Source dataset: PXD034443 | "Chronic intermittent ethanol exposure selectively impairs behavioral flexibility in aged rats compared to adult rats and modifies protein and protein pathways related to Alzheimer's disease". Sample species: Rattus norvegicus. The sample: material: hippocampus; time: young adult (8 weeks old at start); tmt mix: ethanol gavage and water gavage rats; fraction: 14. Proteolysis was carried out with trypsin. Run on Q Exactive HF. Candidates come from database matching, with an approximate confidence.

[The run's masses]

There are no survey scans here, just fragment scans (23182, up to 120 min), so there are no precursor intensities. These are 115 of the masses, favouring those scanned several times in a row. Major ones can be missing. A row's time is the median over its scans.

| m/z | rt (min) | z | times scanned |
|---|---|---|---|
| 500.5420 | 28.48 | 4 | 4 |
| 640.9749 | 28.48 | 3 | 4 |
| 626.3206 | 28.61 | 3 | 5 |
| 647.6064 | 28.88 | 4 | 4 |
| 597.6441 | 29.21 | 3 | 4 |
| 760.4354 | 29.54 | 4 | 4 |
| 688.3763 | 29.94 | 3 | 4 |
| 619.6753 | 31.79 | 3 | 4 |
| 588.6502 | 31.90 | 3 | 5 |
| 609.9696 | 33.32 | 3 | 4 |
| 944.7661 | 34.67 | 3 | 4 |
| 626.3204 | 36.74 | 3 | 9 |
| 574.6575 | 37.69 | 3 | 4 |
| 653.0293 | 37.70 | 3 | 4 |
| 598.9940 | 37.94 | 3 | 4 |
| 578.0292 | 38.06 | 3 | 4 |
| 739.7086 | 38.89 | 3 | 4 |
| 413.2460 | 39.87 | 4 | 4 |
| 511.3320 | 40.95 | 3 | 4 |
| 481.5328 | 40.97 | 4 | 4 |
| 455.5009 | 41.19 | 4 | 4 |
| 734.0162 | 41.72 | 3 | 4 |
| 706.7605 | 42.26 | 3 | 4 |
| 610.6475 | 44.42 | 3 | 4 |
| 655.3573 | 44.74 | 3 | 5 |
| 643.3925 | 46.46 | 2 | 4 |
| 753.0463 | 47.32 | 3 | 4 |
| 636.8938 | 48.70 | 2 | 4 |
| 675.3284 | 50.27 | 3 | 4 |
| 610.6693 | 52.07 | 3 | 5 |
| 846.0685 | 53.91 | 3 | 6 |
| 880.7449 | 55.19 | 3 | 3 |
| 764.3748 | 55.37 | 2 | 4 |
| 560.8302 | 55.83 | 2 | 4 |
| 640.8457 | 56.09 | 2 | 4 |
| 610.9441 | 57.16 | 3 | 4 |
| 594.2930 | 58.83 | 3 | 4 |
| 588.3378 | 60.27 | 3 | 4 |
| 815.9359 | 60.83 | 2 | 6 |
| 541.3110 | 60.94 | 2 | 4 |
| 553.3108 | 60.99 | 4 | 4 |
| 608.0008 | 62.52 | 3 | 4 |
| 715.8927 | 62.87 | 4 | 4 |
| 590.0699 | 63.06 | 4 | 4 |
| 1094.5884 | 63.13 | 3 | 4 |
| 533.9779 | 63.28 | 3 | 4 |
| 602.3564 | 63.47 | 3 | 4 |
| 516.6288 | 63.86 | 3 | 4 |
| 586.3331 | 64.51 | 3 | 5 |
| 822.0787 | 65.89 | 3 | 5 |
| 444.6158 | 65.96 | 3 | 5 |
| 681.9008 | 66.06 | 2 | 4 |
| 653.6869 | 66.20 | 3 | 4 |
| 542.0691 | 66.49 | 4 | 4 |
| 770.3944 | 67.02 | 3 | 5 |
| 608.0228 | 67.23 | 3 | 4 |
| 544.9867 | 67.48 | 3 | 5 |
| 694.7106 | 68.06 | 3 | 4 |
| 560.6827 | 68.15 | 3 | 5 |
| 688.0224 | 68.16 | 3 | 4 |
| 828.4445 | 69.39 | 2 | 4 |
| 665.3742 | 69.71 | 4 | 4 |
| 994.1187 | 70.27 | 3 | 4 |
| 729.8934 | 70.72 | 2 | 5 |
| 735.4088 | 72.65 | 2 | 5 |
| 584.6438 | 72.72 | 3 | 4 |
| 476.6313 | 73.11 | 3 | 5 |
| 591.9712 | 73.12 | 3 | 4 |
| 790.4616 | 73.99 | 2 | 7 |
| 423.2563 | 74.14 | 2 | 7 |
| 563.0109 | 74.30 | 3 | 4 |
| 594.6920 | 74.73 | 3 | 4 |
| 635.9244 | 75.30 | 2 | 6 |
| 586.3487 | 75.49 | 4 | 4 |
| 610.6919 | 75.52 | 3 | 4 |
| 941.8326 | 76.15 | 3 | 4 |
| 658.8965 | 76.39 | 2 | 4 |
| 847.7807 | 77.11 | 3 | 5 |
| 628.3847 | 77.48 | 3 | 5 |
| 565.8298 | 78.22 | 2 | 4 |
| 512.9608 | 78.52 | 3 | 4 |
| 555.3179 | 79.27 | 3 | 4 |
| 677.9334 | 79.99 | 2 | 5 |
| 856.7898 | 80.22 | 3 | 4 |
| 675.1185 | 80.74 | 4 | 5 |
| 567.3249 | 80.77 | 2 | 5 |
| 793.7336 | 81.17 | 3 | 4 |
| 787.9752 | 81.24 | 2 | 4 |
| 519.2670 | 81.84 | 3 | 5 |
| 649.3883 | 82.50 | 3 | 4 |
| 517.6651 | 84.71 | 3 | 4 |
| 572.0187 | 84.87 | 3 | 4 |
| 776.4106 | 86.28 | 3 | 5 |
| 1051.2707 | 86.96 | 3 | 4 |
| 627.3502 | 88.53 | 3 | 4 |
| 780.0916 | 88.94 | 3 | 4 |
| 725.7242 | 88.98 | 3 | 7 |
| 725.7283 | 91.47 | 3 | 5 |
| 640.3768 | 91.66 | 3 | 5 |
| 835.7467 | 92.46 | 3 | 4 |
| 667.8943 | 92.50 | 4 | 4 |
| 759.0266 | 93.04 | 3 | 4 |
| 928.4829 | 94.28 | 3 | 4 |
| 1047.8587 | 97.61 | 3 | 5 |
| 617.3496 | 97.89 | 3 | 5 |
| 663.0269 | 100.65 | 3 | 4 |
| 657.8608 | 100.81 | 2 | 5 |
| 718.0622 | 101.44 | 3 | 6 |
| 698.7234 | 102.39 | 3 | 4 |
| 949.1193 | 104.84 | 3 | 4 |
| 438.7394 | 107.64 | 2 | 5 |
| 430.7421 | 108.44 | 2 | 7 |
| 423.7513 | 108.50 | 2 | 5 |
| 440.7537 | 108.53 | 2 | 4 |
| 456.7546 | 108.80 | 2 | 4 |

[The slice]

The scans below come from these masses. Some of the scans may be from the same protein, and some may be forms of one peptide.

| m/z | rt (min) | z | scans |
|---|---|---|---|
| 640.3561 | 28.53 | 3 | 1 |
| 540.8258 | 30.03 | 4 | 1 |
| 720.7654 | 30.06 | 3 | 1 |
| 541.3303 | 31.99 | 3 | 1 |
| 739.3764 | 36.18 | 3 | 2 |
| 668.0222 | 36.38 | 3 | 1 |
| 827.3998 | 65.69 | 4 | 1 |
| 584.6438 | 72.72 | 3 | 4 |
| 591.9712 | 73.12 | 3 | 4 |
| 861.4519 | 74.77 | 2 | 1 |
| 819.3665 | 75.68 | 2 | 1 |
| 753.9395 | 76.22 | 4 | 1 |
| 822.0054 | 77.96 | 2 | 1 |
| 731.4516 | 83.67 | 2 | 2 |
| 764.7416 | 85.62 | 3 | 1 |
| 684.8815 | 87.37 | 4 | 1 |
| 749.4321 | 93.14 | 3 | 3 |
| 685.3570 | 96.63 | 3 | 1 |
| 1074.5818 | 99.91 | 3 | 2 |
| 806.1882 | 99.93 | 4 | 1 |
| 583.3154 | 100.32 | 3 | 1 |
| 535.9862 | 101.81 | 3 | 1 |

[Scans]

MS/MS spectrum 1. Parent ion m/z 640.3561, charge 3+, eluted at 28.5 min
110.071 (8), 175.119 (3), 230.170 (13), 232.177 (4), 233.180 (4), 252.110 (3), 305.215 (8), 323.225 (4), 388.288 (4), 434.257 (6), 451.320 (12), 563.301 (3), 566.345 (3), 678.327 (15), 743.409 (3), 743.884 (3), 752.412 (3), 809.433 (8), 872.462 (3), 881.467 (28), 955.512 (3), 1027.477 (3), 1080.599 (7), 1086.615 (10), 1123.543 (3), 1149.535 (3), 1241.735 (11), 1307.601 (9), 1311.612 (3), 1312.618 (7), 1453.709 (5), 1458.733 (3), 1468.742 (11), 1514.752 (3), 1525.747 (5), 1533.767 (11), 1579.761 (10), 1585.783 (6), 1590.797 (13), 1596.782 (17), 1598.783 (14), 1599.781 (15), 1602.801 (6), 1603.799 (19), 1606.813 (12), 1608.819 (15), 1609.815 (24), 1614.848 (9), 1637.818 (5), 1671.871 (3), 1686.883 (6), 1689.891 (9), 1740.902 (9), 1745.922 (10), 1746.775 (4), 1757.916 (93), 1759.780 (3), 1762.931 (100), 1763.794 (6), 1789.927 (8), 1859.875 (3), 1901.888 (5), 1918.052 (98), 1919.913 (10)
Call: (tmtpro)-EEN(deam)K(tmtpro)GGEDK(tmtpro) [probable, 90%]
Protein: 14-3-3 protein epsilon (Ywhae, P62260)
Assignments: 305.215 = intact tag, 434.257 = b1, 451.320 = y1, 563.301 = b2, 566.345 = y2, 678.327 = b3, 743.409 = y8²⁺, 752.412 = y4, 809.433 = y5, 1241.735 = y6, 1468.742 = b8

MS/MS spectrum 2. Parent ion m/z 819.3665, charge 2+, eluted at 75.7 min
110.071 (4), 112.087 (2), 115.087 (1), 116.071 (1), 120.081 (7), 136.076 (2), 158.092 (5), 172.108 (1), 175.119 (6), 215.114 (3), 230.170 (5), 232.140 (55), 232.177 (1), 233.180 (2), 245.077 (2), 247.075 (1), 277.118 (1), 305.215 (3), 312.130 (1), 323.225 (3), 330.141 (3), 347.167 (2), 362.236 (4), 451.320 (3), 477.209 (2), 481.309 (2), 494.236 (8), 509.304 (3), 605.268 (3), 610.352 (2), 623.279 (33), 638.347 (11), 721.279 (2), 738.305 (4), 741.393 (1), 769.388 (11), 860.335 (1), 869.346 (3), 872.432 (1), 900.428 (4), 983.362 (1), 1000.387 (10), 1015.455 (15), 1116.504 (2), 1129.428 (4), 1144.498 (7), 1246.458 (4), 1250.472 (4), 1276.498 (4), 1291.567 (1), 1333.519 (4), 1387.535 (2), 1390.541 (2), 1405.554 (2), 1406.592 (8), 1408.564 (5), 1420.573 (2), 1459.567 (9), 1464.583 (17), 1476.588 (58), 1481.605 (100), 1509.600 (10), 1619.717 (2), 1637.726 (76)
Call: (tmtpro)-GFEMMDEFDGR [confident, 99%]
Protein: Tight junction protein 2 (Tjp2, A0ABK0LFN1)
Assignments: 112.087 = Imm-R-NH3, 120.081 = Imm-F, 158.092 = y1-NH3, 175.119 = y1, 215.114 = y2-NH3, 232.140 = y2, 305.215 = intact tag, 330.141 = y3-NH3, 347.167 = y3, 362.236 = b1, 477.209 = y4-NH3, 481.309 = a2, 494.236 = y4, 509.304 = b2, 605.268 = y5-H2O, 610.352 = a3, 623.279 = y5, 638.347 = b3, 721.279 = y6-NH3, 738.305 = y6, 741.393 = a4, 769.388 = b4, 869.346 = y7, 872.432 = a5, 900.428 = b5, 983.362 = y8-NH3, 1000.387 = y8, 1015.455 = b6, 1116.504 = a7, 1129.428 = y9, 1144.498 = b7, 1276.498 = y10, 1291.567 = b8, 1406.592 = b9, 1637.726 = parent

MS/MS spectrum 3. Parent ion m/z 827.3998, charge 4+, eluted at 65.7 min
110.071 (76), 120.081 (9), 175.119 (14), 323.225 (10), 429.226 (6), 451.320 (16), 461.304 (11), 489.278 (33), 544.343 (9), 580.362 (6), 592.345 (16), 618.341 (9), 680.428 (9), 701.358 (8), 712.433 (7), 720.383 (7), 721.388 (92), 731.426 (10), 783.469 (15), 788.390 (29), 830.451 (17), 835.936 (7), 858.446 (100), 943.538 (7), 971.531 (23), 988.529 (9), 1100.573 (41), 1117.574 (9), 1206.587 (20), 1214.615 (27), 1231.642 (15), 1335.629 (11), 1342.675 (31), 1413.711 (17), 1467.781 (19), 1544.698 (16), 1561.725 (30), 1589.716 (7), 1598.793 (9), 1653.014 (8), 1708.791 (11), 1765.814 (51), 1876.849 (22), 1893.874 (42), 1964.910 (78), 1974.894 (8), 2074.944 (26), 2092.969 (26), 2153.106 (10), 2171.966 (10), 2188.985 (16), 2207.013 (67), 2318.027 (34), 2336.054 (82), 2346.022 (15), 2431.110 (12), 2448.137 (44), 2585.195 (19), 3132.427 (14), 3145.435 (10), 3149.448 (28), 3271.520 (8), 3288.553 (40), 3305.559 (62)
Call: (tmtpro)-GVMEHLENQAQGFPEEFRDSPDVTNR [confident, 99%]
Protein: Spectrin beta chain (LOC314251, A6HCB4)
Assignments: 110.071 = Imm-H, 120.081 = Imm-F, 175.119 = y1, 461.304 = b2, 489.278 = y4, 592.345 = b3, 701.358 = y6, 721.388 = b4, 788.390 = y7, 830.451 = a5, 858.446 = b5, 943.538 = a6, 971.531 = b6, 1100.573 = b7, 1206.587 = y10, 1214.615 = b8, 1335.629 = y11, 1342.675 = b9, 1413.711 = b10, 1544.698 = y13-NH3, 1561.725 = y13, 1598.793 = b12, 1708.791 = y14, 1765.814 = y15, 1876.849 = y16-NH3, 1893.874 = y16, 1964.910 = y17, 2074.944 = y18-H2O, 2092.969 = y18, 2188.985 = y19-H2O, 2207.013 = y19, 2318.027 = y20-H2O, 2336.054 = y20, 2431.110 = y21-H2O

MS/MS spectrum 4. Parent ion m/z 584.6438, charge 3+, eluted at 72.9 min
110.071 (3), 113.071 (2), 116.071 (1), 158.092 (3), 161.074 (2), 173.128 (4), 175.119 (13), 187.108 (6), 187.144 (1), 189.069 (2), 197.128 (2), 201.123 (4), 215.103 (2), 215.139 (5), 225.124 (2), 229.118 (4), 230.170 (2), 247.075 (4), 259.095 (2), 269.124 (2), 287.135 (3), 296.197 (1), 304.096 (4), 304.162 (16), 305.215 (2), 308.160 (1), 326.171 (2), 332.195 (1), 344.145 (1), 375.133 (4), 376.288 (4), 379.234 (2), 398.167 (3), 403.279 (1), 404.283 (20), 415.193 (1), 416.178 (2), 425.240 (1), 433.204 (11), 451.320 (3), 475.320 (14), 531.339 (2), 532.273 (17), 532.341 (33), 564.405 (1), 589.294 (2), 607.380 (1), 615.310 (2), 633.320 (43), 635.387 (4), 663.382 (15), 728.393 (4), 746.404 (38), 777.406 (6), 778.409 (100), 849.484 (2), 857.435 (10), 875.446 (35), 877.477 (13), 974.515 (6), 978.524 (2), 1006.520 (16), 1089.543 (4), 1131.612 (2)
Call: (tmtpro)-VAGMDVELTVEER [confident, 99%]
Protein: 14-3-3 protein epsilon (Ywhae, P62260)
Assignments: 158.092 = y1-NH3, 161.074 = internal GM-CO, 173.128 = internal TV-CO, 175.119 = y1, 187.108 = internal DV-CO, 187.144 = internal LT-CO, 189.069 = internal GM, 197.128 = internal LT-H2O, 201.123 = internal TV, 215.103 = internal DV, 215.139 = internal LT, 229.118 = internal VE, 247.075 = internal MD, 287.135 = y2-NH3, 304.096 = internal GMD, 304.162 = y2, 305.215 = intact tag, 308.160 = y5-H2O²⁺, 344.145 = internal DVE, 375.133 = internal AGMD, 376.288 = a1, 404.283 = b1, 415.193 = y3-H2O, 416.178 = y3-NH3, 433.204 = y3, 475.320 = b2, 532.273 = y4, 532.341 = b3, 615.310 = y5-H2O, 633.320 = y5, 635.387 = a4, 663.382 = b4, 728.393 = y6-H2O, 746.404 = y6, 778.409 = b5, 849.484 = a6, 857.435 = y7-H2O, 875.446 = y7, 877.477 = b6, 974.515 = y8, 978.524 = a7, 1006.520 = b7, 1089.543 = y9

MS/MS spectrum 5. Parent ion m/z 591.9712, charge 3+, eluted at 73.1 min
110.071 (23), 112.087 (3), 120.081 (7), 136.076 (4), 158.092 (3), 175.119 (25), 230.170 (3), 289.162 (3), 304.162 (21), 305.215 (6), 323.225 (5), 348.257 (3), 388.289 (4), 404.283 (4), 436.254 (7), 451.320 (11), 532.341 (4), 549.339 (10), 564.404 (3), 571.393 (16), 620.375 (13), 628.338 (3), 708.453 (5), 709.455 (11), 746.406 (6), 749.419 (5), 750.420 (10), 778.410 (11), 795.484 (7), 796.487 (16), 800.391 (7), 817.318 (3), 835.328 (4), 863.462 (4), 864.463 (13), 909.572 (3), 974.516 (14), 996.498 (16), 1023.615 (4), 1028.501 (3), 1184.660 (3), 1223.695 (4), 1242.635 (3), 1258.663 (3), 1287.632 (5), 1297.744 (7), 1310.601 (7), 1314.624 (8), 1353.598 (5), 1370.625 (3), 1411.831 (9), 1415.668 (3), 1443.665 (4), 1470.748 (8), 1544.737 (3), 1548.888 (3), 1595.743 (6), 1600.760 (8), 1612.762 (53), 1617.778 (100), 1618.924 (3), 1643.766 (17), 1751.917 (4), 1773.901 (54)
Against scan 4, the neutral mass is about 21.98 Da heavier. Shared peaks include scan 4's b1, b3, y1, y2, y6 and y8. Moved by the same mass: that scan's b5 to 800.391, b7 to 1028.501.
Call: (tmtpro)-VAGMDVELTVEER with a sodium ion in place of a proton (+21.982 Da) (unlocalised) [probable, 90%]
Protein: 14-3-3 protein epsilon (Ywhae, P62260)
Assignments: 112.087 = Imm-R-NH3, 158.092 = y1-NH3, 175.119 = y1, 304.162 = y2, 305.215 = intact tag, 404.283 = b1, 532.341 = b3, 746.406 = y6, 800.391 = b5, 974.516 = y8, 1028.501 = b7, 1242.635 = b9, 1353.598 = y12-NH3, 1370.625 = y12, 1470.748 = b11, 1773.901 = parent

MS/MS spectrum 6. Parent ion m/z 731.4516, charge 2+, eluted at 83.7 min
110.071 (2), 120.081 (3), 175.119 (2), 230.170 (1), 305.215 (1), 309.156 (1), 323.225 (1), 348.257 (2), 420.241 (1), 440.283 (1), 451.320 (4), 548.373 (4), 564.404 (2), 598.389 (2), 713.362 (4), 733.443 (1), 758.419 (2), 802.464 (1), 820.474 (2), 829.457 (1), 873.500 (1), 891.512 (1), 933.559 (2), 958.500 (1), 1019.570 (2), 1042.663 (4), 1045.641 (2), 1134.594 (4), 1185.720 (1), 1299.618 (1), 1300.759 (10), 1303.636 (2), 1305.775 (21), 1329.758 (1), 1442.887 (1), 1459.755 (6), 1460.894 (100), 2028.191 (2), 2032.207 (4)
Call: (tmtpro)-DLTSVLILQR [probable, 90%]
Protein: Spectrin beta chain (LOC314251, A6HCB4)
Assignments: 175.119 = y1, 305.215 = intact tag, 420.241 = b1, 802.464 = b5-H2O, 820.474 = b5, 933.559 = b6, 1042.663 = y9

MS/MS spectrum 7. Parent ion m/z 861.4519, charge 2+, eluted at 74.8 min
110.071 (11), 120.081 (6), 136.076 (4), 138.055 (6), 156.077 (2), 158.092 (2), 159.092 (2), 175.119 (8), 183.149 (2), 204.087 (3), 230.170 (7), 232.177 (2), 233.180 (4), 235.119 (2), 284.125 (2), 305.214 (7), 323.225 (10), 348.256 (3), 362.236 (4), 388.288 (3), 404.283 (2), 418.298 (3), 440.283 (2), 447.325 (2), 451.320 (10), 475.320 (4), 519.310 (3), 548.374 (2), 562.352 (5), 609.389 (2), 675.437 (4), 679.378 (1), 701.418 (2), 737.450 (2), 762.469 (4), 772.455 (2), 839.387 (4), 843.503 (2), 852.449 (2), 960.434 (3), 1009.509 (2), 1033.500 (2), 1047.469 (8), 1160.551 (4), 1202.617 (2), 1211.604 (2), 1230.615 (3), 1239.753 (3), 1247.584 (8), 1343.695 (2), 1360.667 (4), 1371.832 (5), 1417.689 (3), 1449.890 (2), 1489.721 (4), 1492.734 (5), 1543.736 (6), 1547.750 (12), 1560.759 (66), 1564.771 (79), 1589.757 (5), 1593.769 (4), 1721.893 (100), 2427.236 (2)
Call: (tmtpro)-GLSISGN(-nh3)GPC(cam)LGFR [unlikely, 35%]
Protein: Long-chain-fatty-acid--CoA ligase 6 (Acsl6, P33124), if the peptide is right
Assignments: 120.081 = Imm-F, 158.092 = y1-NH3, 175.119 = y1, 305.214 = intact tag, 362.236 = b1, 447.325 = a2, 475.320 = b2, 562.352 = b3, 675.437 = b4, 762.469 = b5, 852.449 = parent-H2O²⁺, 960.434 = y9, 1047.469 = y10, 1160.551 = y11, 1202.617 = a10, 1230.615 = b10, 1247.584 = y12, 1343.695 = b11, 1360.667 = y13, 1721.893 = parent

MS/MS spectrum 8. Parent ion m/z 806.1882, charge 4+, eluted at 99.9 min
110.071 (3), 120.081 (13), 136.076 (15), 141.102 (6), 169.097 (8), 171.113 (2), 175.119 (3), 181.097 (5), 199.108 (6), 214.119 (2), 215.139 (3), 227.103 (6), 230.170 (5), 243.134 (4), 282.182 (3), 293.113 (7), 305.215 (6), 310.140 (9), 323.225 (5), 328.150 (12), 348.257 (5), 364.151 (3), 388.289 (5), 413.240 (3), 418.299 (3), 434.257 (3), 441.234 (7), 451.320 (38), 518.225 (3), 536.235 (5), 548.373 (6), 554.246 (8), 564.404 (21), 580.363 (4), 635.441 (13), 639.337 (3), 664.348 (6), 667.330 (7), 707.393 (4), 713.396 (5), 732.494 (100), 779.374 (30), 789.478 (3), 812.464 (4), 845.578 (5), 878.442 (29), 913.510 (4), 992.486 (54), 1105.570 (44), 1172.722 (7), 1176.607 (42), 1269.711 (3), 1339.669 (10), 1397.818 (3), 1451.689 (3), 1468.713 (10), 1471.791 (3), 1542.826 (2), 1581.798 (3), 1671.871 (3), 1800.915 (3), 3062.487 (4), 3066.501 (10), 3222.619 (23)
Call: (tmtpro)-ETEDVNLAYEILEPEPTEIPALK(tmtpro) [confident, 99%]
Protein: General transcription factor IIE subunit 1 (Gtf2e1, A6IR94)
Assignments: 136.076 = Imm-Y, 141.102 = internal PA-CO, 169.097 = internal PA, 171.113 = internal PT-CO, 181.097 = internal PT-H2O, 199.108 = internal PT, 214.119 = internal VN, 215.139 = internal EI-CO, 227.103 = internal EP, 243.134 = internal EI, 282.182 = internal IPA, 293.113 = internal YE, 305.215 = intact tag, 310.140 = internal EPT-H2O, 328.150 = internal EPT, 364.151 = internal AYE, 434.257 = b1, 441.234 = internal PTEI, 451.320 = y1, 554.246 = internal PEPTE, 564.404 = y2, 635.441 = y3, 664.348 = b3, 667.330 = internal PEPTEI, 732.494 = y4, 779.374 = b4, 812.464 = y12-NH3²⁺, 845.578 = y5, 878.442 = b5, 992.486 = b6, 1105.570 = b7, 1172.722 = y8, 1176.607 = b8, 1339.669 = b9, 1451.689 = b10-NH3, 1468.713 = b10, 1581.798 = b11

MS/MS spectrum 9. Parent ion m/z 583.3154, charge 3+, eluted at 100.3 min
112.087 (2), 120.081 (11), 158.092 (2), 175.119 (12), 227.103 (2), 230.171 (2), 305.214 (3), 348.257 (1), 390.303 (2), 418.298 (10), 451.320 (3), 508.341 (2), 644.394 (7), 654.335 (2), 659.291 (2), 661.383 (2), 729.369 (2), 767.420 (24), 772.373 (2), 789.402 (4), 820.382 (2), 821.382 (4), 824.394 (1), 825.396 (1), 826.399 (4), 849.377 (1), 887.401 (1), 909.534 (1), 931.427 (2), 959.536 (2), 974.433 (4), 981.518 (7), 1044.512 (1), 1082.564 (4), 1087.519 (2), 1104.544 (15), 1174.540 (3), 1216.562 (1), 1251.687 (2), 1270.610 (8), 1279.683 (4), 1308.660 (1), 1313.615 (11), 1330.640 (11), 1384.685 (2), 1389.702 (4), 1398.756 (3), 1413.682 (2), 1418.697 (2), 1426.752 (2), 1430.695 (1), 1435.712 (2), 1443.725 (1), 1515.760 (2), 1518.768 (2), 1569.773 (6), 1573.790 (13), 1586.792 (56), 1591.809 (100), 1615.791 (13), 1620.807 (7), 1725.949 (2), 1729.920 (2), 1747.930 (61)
Call: (tmtpro)-LPELSDLGQFFR with a sodium ion in place of a proton (+21.982 Da); the site is not settled [probable, 90%]
Protein: Long-chain-fatty-acid--CoA ligase 6 (Acsl6, P33124)
Assignments: 112.087 = Imm-R-NH3, 120.081 = Imm-F, 158.092 = y1-NH3, 175.119 = y1, 305.214 = intact tag, 390.303 = a1, 418.298 = b1, 644.394 = b3, 654.335 = y5, 767.420 = y6, 887.401 = y7-NH3, 974.433 = y8-NH3, 981.518 = b6, 1087.519 = y9-NH3, 1104.544 = y9, 1216.562 = y10-NH3, 1251.687 = a9, 1279.683 = b9, 1313.615 = y11-NH3, 1330.640 = y11, 1398.756 = a10, 1426.752 = b10, 1747.930 = parent

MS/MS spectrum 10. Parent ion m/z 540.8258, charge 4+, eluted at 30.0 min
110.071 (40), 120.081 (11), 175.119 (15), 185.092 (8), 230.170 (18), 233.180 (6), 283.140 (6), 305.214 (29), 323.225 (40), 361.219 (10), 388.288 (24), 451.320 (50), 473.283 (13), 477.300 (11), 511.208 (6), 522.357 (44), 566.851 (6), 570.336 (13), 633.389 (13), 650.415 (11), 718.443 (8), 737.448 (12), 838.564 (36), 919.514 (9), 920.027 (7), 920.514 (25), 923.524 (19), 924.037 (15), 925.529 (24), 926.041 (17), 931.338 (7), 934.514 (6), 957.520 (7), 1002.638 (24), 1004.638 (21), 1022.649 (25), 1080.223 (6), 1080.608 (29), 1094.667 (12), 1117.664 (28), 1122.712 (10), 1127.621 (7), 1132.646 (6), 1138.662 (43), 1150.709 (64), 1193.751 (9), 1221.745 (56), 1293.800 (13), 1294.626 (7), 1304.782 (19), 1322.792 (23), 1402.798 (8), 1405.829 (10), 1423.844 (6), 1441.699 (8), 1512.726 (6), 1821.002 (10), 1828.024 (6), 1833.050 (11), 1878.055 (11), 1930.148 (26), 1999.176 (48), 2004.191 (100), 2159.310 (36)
Call: (tmtpro)-K(tmtpro)TPSQATTSQAK(tmtpro) [confident, 99%]
Protein: Leukocyte receptor cluster member 4 (Mboat7, B5DFK0)
Assignments: 305.214 = intact tag, 451.320 = y1, 522.357 = y2, 566.851 = b5-H2O²⁺, 633.389 = y3-NH3, 650.415 = y3, 737.448 = y4, 838.564 = b2, 1004.638 = b4-H2O, 1022.649 = b4, 1122.712 = a5, 1150.709 = b5, 1193.751 = a6, 1221.745 = b6, 1304.782 = b7-H2O, 1322.792 = b7, 1405.829 = b8-H2O, 1423.844 = b8

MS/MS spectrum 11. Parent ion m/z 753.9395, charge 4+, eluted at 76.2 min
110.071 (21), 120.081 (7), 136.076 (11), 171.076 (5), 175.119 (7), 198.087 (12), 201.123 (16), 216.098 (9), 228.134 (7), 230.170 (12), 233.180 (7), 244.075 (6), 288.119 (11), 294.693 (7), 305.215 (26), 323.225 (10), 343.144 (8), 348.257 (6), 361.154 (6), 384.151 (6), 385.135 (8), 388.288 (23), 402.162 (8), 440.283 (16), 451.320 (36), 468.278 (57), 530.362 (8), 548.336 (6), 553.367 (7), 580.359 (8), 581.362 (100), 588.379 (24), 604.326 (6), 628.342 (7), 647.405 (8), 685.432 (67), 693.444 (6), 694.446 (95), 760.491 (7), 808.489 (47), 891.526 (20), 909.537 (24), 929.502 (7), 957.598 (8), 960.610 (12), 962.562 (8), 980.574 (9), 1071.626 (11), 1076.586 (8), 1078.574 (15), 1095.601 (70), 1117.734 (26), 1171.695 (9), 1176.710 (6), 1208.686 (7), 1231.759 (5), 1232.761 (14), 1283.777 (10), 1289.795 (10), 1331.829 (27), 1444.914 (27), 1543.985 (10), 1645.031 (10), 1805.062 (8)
Call: (tmtpro)-YIINTADIC(cam)TVIVDK(tmtpro)PHK(tmtpro) [confident, 99%]
Protein: Long-chain-fatty-acid--CoA ligase 6 (Acsl6, P33124)
Assignments: 110.071 = Imm-H, 136.076 = Imm-Y, 198.087 = internal NT-H2O, 201.123 = internal TV, 216.098 = internal NT, 228.134 = internal IN, 288.119 = internal TAD, 294.693 = y2²⁺, 305.215 = intact tag, 343.144 = internal C(cam)TV-H2O, 361.154 = internal C(cam)TV, 402.162 = internal NTAD, 440.283 = a1, 451.320 = y1, 468.278 = b1, 530.362 = internal K(tmtpro)P, 548.336 = internal DK(tmtpro), 553.367 = a2, 581.362 = b2, 588.379 = y2, 647.405 = internal VDK(tmtpro), 685.432 = y3, 694.446 = b3, 760.491 = internal IVDK(tmtpro), 808.489 = b4, 891.526 = b5-H2O, 909.537 = b5, 962.562 = b6-H2O, 980.574 = b6, 1078.574 = b7-NH3, 1095.601 = b7, 1117.734 = y4, 1208.686 = b8, 1232.761 = y5, 1331.829 = y6, 1444.914 = y7, 1543.985 = y8, 1645.031 = y9, 1805.062 = y10

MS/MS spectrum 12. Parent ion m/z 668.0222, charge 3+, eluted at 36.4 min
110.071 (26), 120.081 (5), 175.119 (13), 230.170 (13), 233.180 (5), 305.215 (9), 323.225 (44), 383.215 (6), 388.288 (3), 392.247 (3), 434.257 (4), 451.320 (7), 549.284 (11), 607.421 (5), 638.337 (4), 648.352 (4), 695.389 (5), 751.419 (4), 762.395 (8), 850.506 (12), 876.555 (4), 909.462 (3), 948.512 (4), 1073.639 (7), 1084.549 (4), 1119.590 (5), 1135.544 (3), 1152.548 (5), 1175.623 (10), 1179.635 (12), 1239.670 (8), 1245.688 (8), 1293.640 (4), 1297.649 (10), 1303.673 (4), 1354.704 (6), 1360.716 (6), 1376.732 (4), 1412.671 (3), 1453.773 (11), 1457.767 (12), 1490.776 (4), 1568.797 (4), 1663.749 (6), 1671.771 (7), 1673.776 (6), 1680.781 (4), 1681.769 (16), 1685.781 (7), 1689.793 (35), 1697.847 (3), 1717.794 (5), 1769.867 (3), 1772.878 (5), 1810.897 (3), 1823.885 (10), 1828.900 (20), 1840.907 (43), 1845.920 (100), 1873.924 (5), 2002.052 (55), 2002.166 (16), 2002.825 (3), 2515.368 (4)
Call: (tmtpro)-EDVNFQDNEK(tmtpro)R [probable, 90%]
Protein: Ankyrin repeat domain 28 (Ankrd28, A0A8I6APS9)
Assignments: 120.081 = Imm-F, 175.119 = y1, 305.215 = intact tag, 434.257 = b1, 549.284 = b2, 607.421 = y2, 648.352 = b3, 762.395 = b4, 850.506 = y4, 909.462 = b5, 948.512 = y5-NH3, 1152.548 = b7, 1354.704 = y8, 1453.773 = y9, 1568.797 = y10, 1810.897 = b10-NH3, 2002.052 = parent

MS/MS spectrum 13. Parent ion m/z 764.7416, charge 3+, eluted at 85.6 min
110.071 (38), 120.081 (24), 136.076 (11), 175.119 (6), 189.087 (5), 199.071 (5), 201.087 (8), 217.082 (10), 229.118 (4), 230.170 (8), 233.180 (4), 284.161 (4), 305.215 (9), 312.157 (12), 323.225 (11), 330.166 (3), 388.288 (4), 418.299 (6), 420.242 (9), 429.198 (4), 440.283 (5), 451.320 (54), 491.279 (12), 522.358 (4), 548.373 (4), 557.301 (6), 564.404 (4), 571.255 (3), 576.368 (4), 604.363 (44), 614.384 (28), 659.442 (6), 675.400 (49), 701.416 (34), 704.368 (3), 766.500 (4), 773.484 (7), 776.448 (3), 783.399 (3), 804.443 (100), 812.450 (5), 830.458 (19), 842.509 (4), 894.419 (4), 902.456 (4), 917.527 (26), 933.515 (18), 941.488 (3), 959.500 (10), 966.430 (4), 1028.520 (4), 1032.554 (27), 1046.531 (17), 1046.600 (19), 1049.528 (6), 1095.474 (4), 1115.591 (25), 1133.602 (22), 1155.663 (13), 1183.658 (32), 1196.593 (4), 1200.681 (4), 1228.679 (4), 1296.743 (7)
Call: (tmtpro)-DAIAELDTLSEESYK(tmtpro) [confident, 99%]
Protein: 14-3-3 protein epsilon (Ywhae, P62260)
Assignments: 136.076 = Imm-Y, 189.087 = internal DT-CO, 199.071 = internal DT-H2O, 201.087 = internal AE, 217.082 = internal DT, 229.118 = internal LD, 305.215 = intact tag, 312.157 = internal LDT-H2O, 330.166 = internal LDT, 420.242 = b1, 429.198 = internal AELD, 451.320 = y1, 491.279 = b2, 576.368 = a3, 604.363 = b3, 614.384 = y2, 675.400 = b4, 701.416 = y3, 776.448 = a5, 804.443 = b5, 812.450 = y4-H2O, 830.458 = y4, 917.527 = b6, 941.488 = y5-H2O, 959.500 = y5, 1028.520 = y6-H2O, 1032.554 = b7, 1046.531 = y6, 1115.591 = b8-H2O, 1133.602 = b8, 1228.679 = b9-H2O

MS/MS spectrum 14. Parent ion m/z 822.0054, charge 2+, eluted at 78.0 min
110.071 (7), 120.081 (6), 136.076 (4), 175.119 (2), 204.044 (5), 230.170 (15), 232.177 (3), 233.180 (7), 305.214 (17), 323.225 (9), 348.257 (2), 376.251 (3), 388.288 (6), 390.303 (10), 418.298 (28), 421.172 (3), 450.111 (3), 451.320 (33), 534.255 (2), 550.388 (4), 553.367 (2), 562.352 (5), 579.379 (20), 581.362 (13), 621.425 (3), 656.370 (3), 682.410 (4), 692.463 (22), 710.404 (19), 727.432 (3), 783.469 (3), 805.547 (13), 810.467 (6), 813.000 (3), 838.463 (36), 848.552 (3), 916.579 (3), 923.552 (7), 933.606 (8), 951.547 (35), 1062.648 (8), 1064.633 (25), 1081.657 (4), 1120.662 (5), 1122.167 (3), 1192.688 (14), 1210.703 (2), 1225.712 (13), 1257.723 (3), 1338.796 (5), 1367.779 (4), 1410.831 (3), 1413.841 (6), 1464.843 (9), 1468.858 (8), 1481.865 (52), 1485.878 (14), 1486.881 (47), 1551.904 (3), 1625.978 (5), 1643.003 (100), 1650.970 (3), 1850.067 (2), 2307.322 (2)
Call: (tmtpro)-LYEQLLQK(tmtpro) [confident, 99%]
Protein: DDHD domain containing 1 (Ddhd1, A0A8I5ZSB2)
Assignments: 136.076 = Imm-Y, 305.214 = intact tag, 390.303 = a1, 418.298 = b1, 421.172 = internal YEQ, 451.320 = y1, 534.255 = internal YEQL, 553.367 = a2, 562.352 = y2-NH3, 579.379 = y2, 581.362 = b2, 682.410 = a3, 692.463 = y3, 710.404 = b3, 805.547 = y4, 810.467 = a4, 813.000 = parent-H2O²⁺, 838.463 = b4, 916.579 = y5-NH3, 923.552 = a5, 933.606 = y5, 951.547 = b5, 1062.648 = y6, 1064.633 = b6, 1192.688 = b7, 1225.712 = y7, 1643.003 = parent

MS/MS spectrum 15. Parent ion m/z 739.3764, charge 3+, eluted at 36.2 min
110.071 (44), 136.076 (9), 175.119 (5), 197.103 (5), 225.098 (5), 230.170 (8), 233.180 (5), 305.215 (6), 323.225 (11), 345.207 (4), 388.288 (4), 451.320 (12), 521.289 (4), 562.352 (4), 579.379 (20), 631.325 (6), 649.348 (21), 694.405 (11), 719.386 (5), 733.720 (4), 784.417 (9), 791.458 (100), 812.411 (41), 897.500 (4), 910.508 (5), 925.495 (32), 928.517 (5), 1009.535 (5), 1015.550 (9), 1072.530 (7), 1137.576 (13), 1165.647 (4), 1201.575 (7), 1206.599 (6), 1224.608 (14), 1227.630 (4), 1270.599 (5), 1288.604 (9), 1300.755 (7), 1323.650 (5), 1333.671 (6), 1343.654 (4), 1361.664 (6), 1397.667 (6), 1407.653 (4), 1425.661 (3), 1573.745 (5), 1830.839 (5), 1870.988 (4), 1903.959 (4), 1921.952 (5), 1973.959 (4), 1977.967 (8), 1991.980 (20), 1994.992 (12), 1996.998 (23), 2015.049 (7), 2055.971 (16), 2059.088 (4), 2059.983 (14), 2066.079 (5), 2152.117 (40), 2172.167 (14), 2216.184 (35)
Call: (tmtpro)-ESQYLM(ox)ESHPDQK(tmtpro) [confident, 99%]
Protein: Spectrin beta chain (LOC314251, A6HCB4)
Assignments: 110.071 = Imm-H, 136.076 = Imm-Y, 197.103 = internal SH-CO, 225.098 = internal SH, 305.215 = intact tag, 451.320 = y1, 521.289 = b2, 562.352 = y2-NH3, 579.379 = y2, 649.348 = b3, 694.405 = y3, 784.417 = a4, 791.458 = y4, 812.411 = b4, 897.500 = a5, 910.508 = y5-H2O, 925.495 = b5, 928.517 = y5, 1015.550 = y6, 1072.530 = b6, 1137.576 = b7-CH4SO, 1201.575 = b7, 1224.608 = b8-CH4SO, 1227.630 = y8-CH4SO, 1270.599 = b8-H2O, 1288.604 = b8, 1361.664 = b9-CH4SO, 1397.667 = a9, 1407.653 = b9-H2O, 1425.661 = b9, 1573.745 = b11-CH4SO

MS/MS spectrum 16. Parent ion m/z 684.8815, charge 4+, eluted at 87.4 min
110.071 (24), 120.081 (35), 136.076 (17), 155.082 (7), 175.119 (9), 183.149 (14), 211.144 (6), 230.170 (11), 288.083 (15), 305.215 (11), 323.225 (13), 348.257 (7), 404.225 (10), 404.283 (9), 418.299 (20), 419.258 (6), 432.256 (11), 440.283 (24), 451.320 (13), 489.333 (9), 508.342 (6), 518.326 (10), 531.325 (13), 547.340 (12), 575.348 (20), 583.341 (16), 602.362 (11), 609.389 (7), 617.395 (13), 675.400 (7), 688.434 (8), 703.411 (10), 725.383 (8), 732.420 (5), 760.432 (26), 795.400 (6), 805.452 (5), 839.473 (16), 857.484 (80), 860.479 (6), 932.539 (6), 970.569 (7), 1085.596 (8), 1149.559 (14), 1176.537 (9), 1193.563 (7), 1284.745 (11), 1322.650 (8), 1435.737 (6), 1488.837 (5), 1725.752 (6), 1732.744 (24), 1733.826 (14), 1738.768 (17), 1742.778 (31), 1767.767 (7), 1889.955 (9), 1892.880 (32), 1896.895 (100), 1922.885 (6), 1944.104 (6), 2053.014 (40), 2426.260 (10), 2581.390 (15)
Call: unknown

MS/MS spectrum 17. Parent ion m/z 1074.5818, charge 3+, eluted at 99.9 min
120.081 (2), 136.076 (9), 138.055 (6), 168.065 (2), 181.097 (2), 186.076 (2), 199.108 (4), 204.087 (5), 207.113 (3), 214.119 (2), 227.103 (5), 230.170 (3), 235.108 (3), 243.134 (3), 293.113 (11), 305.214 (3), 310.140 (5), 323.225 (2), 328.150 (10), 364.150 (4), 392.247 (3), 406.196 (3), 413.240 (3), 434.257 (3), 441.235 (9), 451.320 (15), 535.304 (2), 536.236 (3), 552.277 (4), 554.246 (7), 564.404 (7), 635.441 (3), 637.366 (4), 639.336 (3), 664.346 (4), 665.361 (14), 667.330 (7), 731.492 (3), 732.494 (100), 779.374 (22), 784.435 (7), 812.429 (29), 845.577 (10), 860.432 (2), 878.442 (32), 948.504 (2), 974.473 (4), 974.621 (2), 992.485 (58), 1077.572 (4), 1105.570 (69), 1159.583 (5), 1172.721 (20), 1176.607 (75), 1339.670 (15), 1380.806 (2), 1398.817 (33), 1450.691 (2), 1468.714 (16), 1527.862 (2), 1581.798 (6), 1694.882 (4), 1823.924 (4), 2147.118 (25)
Same neutral mass as scan 8, at another charge and at about the same time. Shared peaks include that scan's b10, b11, y1, y2, y3, y4, y5 and y8.
Call: (tmtpro)-ETEDVNLAYEILEPEPTEIPALK(tmtpro) [confident, 99%]
Protein: General transcription factor IIE subunit 1 (Gtf2e1, A6IR94)
Assignments: 136.076 = Imm-Y, 181.097 = internal PT-H2O, 199.108 = internal PT, 207.113 = internal AY-CO, 214.119 = internal VN, 227.103 = internal EP, 235.108 = internal AY, 243.134 = internal EI, 293.113 = internal YE, 305.214 = intact tag, 310.140 = internal EPT-H2O, 328.150 = internal EPT, 364.150 = internal AYE, 406.196 = internal YEI, 434.257 = b1, 441.235 = internal PTEI, 451.320 = y1, 535.304 = b2, 554.246 = internal PEPTE, 564.404 = y2, 635.441 = y3, 664.346 = b3, 667.330 = internal PEPTEI, 732.494 = y4, 779.374 = b4, 845.577 = y5, 860.432 = b5-H2O, 878.442 = b5, 974.473 = b6-H2O, 974.621 = y6, 992.485 = b6, 1077.572 = a7, 1105.570 = b7, 1159.583 = b8-NH3, 1172.721 = y8, 1176.607 = b8, 1339.670 = b9, 1380.806 = y10-H2O, 1398.817 = y10, 1450.691 = b10-H2O, 1468.714 = b10, 1527.862 = y11, 1581.798 = b11, 1694.882 = b12, 1823.924 = b13

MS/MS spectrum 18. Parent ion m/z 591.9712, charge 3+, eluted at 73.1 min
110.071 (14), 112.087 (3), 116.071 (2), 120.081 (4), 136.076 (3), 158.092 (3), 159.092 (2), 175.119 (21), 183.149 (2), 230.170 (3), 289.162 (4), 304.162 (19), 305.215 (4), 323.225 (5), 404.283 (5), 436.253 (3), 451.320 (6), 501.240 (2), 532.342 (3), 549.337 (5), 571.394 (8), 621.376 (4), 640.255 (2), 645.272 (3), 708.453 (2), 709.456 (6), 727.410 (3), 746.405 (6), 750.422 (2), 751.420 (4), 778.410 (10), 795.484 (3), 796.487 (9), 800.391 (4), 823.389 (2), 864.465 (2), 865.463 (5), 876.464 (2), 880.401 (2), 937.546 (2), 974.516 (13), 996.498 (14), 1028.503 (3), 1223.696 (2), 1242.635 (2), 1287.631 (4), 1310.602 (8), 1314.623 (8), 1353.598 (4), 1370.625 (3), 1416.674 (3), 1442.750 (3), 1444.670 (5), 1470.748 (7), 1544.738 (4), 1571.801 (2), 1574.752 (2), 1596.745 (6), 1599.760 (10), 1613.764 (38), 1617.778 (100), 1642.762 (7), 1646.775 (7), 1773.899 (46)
The same precursor as scan 5 and at about the same time. Shared peaks include that scan's b7, b9, b11, y1, y2, y6, y8 and y12.
Call: (tmtpro)-VAGMDVELTVEER with a sodium ion in place of a proton (+21.982 Da); the site is not settled [probable, 90%]
Protein: 14-3-3 protein epsilon (Ywhae, P62260)
Assignments: 112.087 = Imm-R-NH3, 158.092 = y1-NH3, 175.119 = y1, 304.162 = y2, 305.215 = intact tag, 404.283 = b1, 532.342 = b3, 746.405 = y6, 800.391 = b5, 974.516 = y8, 1028.503 = b7, 1242.635 = b9, 1353.598 = y12-NH3, 1370.625 = y12, 1442.750 = a11, 1470.748 = b11, 1773.899 = parent

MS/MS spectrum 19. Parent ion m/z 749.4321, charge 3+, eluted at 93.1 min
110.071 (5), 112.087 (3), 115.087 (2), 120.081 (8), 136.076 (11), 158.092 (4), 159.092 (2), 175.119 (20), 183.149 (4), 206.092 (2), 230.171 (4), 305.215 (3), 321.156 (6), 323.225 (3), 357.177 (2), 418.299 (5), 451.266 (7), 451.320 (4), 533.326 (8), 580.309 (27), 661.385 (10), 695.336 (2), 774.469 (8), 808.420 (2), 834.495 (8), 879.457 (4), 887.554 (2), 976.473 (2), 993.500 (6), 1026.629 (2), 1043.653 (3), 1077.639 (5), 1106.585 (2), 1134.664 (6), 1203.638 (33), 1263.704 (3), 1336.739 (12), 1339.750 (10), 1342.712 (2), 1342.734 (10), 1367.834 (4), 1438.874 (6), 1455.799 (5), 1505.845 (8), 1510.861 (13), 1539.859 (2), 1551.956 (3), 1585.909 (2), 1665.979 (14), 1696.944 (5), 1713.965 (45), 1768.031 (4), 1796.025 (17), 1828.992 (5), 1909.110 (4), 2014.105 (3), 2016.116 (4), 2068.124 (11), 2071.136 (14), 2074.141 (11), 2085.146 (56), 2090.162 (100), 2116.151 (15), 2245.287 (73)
Call: (tmtpro)-IDQLIRPINALDELYR [confident, 99%]
Protein: Phosphatidylinositol 3,4,5-trisphosphate-dependent Rac exchanger 1 protein (Prex1, A0A8I6GLR6)
Assignments: 112.087 = Imm-R-NH3, 136.076 = Imm-Y, 158.092 = y1-NH3, 175.119 = y1, 305.215 = intact tag, 321.156 = y2-NH3, 357.177 = internal DQL, 418.299 = b1, 451.266 = y3, 533.326 = b2, 580.309 = y4, 661.385 = b3, 695.336 = y5, 774.469 = b4, 808.420 = y6, 879.457 = y7, 887.554 = b5, 976.473 = y8-NH3, 993.500 = y8, 1026.629 = b6-NH3, 1043.653 = b6, 1106.585 = y9, 1203.638 = y10, 1342.712 = y11-NH3, 1367.834 = b9, 1438.874 = b10, 1455.799 = y12-NH3, 1551.956 = b11, 1585.909 = y13, 1696.944 = y14-NH3, 1713.965 = y14, 1768.031 = a13, 1796.025 = b13, 1828.992 = y15, 1909.110 = b14

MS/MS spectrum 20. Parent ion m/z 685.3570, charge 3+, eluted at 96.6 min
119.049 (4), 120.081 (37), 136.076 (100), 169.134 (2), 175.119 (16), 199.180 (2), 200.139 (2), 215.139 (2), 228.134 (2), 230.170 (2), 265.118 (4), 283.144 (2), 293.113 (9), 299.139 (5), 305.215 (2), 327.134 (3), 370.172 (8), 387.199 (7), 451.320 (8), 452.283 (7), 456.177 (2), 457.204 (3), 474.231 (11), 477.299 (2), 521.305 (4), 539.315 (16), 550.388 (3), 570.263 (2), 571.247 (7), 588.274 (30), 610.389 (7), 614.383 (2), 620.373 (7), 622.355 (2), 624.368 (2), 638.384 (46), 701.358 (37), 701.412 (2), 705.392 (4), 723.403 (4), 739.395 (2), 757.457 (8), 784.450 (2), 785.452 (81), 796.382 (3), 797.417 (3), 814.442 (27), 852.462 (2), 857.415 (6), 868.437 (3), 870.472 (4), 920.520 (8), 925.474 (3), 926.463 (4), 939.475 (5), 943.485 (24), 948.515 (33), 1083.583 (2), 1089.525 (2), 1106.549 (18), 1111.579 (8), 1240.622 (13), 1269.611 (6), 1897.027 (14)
Call: (tmtpro)-FSVFYYEILNSPDR [confident, 99%]
Protein: 14-3-3 protein epsilon (Ywhae, P62260)
Assignments: 120.081 = Imm-F, 136.076 = Imm-Y, 175.119 = y1, 200.139 = internal LN-CO, 228.134 = internal LN, 265.118 = internal YE-CO, 293.113 = internal YE, 299.139 = internal YY-CO, 305.215 = intact tag, 327.134 = internal YY, 370.172 = y3-NH3, 387.199 = y3, 452.283 = b1, 456.177 = internal YYE, 457.204 = y4-NH3, 474.231 = y4, 521.305 = b2-H2O, 539.315 = b2, 570.263 = y5-H2O, 571.247 = y5-NH3, 588.274 = y5, 610.389 = a3, 620.373 = b3-H2O, 638.384 = b3, 701.358 = y6, 757.457 = a4, 785.452 = b4, 797.417 = y7-NH3, 814.442 = y7, 920.520 = a5, 925.474 = y8-H2O, 926.463 = y8-NH3, 943.485 = y8, 948.515 = b5, 1083.583 = a6, 1089.525 = y9-NH3, 1106.549 = y9, 1111.579 = b6, 1240.622 = b7, 1269.611 = y10

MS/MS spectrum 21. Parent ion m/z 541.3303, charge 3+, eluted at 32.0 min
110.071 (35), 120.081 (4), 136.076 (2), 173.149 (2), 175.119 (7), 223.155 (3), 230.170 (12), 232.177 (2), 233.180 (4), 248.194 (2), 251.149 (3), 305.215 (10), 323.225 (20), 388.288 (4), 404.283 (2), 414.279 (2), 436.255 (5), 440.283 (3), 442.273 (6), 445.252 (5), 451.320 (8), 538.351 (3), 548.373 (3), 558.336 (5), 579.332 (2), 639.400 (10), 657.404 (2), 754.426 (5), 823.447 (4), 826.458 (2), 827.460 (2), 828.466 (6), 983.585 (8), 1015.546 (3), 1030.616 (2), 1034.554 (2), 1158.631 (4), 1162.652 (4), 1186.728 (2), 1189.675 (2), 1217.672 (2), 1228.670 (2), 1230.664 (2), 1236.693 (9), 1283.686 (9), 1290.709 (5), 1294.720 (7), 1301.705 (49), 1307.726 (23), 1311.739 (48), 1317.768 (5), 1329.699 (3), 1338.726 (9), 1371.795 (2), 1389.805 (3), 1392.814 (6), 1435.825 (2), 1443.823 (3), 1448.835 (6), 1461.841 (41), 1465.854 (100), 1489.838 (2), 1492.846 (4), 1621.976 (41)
Call: unknown

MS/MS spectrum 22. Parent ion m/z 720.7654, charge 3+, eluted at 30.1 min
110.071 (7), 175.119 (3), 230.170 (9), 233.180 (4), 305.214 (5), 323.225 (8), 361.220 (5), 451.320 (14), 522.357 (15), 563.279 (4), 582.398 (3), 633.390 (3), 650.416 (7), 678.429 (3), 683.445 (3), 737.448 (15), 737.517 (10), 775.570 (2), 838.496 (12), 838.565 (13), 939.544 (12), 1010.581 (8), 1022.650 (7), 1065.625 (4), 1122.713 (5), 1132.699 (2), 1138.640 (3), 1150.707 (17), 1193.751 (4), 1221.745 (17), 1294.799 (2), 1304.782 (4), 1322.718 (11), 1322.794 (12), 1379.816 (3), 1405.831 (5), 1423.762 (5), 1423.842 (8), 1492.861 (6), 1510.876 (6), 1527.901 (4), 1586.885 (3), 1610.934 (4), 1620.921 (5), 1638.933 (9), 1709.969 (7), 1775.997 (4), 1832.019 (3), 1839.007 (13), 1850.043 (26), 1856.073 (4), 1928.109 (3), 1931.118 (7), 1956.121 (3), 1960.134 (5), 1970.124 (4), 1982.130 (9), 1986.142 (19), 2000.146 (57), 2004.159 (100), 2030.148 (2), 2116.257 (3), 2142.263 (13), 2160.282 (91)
Same neutral mass as scan 10, in a different charge state and at about the same time. Shared peaks include that scan's b5, b6, b7, b8, y1, y2, y3 and y4.
Call: (tmtpro)-K(tmtpro)TPSQATTSQAK(tmtpro) [confident, 99%]
Protein: Leukocyte receptor cluster member 4 (Mboat7, B5DFK0)
Assignments: 305.214 = intact tag, 451.320 = y1, 522.357 = y2, 633.390 = y3-NH3, 650.416 = y3, 737.448 = y4, 737.517 = b1, 838.496 = y5, 838.565 = b2, 939.544 = y6, 1010.581 = y7, 1022.650 = b4, 1122.713 = a5, 1132.699 = b5-H2O, 1138.640 = y8, 1150.707 = b5, 1193.751 = a6, 1221.745 = b6, 1294.799 = a7, 1304.782 = b7-H2O, 1322.718 = y10, 1322.794 = b7, 1405.831 = b8-H2O, 1423.762 = y11, 1423.842 = b8, 1492.861 = b9-H2O, 1510.876 = b9, 1610.934 = a10, 1620.921 = b10-H2O, 1638.933 = b10, 1709.969 = b11, 2160.282 = parent

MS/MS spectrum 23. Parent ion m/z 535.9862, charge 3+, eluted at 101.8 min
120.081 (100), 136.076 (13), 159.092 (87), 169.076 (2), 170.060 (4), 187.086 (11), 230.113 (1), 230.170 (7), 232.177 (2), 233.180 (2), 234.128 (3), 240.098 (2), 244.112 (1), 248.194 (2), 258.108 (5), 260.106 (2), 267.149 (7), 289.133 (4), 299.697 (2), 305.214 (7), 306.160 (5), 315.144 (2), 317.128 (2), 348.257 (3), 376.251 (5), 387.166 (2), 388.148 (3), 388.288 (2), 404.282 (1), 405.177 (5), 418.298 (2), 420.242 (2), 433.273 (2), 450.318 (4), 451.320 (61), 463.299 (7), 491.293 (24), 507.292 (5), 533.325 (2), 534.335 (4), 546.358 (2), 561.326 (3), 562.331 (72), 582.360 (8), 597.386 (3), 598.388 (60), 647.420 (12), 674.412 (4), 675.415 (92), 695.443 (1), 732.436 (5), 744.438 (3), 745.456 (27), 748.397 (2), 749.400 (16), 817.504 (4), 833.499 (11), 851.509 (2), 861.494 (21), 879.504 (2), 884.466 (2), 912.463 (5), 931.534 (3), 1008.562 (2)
Call: (tmtpro)-WALWFFK(tmtpro) [confident, 99%]
Protein: Eukaryotic translation initiation factor 4E (Eif4e, P63074)
Assignments: 120.081 = Imm-F, 159.092 = Imm-W, 299.697 = y2²⁺, 305.214 = intact tag, 451.320 = y1, 463.299 = a1, 491.293 = b1, 534.335 = a2, 562.331 = b2, 598.388 = y2, 647.420 = a3, 675.415 = b3, 745.456 = y3, 833.499 = a4, 861.494 = b4, 931.534 = y4, 1008.562 = b5

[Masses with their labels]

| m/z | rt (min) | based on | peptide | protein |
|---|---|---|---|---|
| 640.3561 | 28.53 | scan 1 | (tmtpro)-EEN(deam)K(tmtpro)GGEDK(tmtpro) | Ywhae |
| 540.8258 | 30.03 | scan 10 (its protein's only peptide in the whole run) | (tmtpro)-K(tmtpro)TPSQATTSQAK(tmtpro) | Mboat7 (rests on one peptide) |
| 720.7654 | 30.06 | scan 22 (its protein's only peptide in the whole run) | (tmtpro)-K(tmtpro)TPSQATTSQAK(tmtpro) | Mboat7 (rests on one peptide) |
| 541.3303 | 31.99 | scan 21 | unknown | - |
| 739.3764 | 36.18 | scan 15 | (tmtpro)-ESQYLM(ox)ESHPDQK(tmtpro) | Spectrin beta chain (A6HCB4) |
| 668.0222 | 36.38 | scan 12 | (tmtpro)-EDVNFQDNEK(tmtpro)R | Ankrd28 |
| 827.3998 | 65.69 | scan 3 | (tmtpro)-GVMEHLENQAQGFPEEFRDSPDVTNR | Spectrin beta chain (A6HCB4) |
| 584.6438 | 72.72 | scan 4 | (tmtpro)-VAGMDVELTVEER | Ywhae |
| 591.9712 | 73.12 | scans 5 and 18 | (tmtpro)-VAGMDVELTVEER and a sodium ion in place of a proton (+21.982 Da), position not fixed by the fragments | Ywhae |
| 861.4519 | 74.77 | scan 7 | (tmtpro)-GLSISGN(-nh3)GPC(cam)LGFR (only a guess) | Acsl6, if the peptide is right |
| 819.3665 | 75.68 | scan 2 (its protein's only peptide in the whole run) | (tmtpro)-GFEMMDEFDGR | Tjp2 (rests on one peptide) |
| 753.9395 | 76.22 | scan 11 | (tmtpro)-YIINTADIC(cam)TVIVDK(tmtpro)PHK(tmtpro) | Acsl6 |
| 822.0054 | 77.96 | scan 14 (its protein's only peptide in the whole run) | (tmtpro)-LYEQLLQK(tmtpro) | Ddhd1 (rests on one peptide) |
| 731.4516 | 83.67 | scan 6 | (tmtpro)-DLTSVLILQR | Spectrin beta chain (A6HCB4) |
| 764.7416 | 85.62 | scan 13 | (tmtpro)-DAIAELDTLSEESYK(tmtpro) | Ywhae |
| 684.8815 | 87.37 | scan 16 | unknown | - |
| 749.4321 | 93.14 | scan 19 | (tmtpro)-IDQLIRPINALDELYR | Prex1 |
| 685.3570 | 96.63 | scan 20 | (tmtpro)-FSVFYYEILNSPDR | Ywhae |
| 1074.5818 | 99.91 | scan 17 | (tmtpro)-ETEDVNLAYEILEPEPTEIPALK(tmtpro) | Gtf2e1 |
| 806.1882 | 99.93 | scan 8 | (tmtpro)-ETEDVNLAYEILEPEPTEIPALK(tmtpro) | Gtf2e1 |
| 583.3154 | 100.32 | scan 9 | (tmtpro)-LPELSDLGQFFR with a sodium ion in place of a proton (+21.982 Da) (unlocalised) | Acsl6 |
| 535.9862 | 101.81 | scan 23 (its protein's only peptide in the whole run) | (tmtpro)-WALWFFK(tmtpro) | Eif4e (rests on one peptide) |

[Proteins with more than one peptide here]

- Scans 1, 4, 5, 13, 18 and 20: 4 peptides of 14-3-3 protein epsilon (Ywhae, P62260). These scans cover residues 30-42, 70-78, 177-190 and 201-215 of its 255 residues.
- Scans 3, 6 and 15: 3 peptides of Spectrin beta chain (LOC314251, A6HCB4). These scans cover residues 668-677, 797-822 and 1017-1029 of its 2347 residues.
- Scans 9 and 11: 2 peptides of Long-chain-fatty-acid--CoA ligase 6 (Acsl6, P33124). These scans cover residues 12-23 and 188-205 of its 697 residues. Scan 7 may belong here too.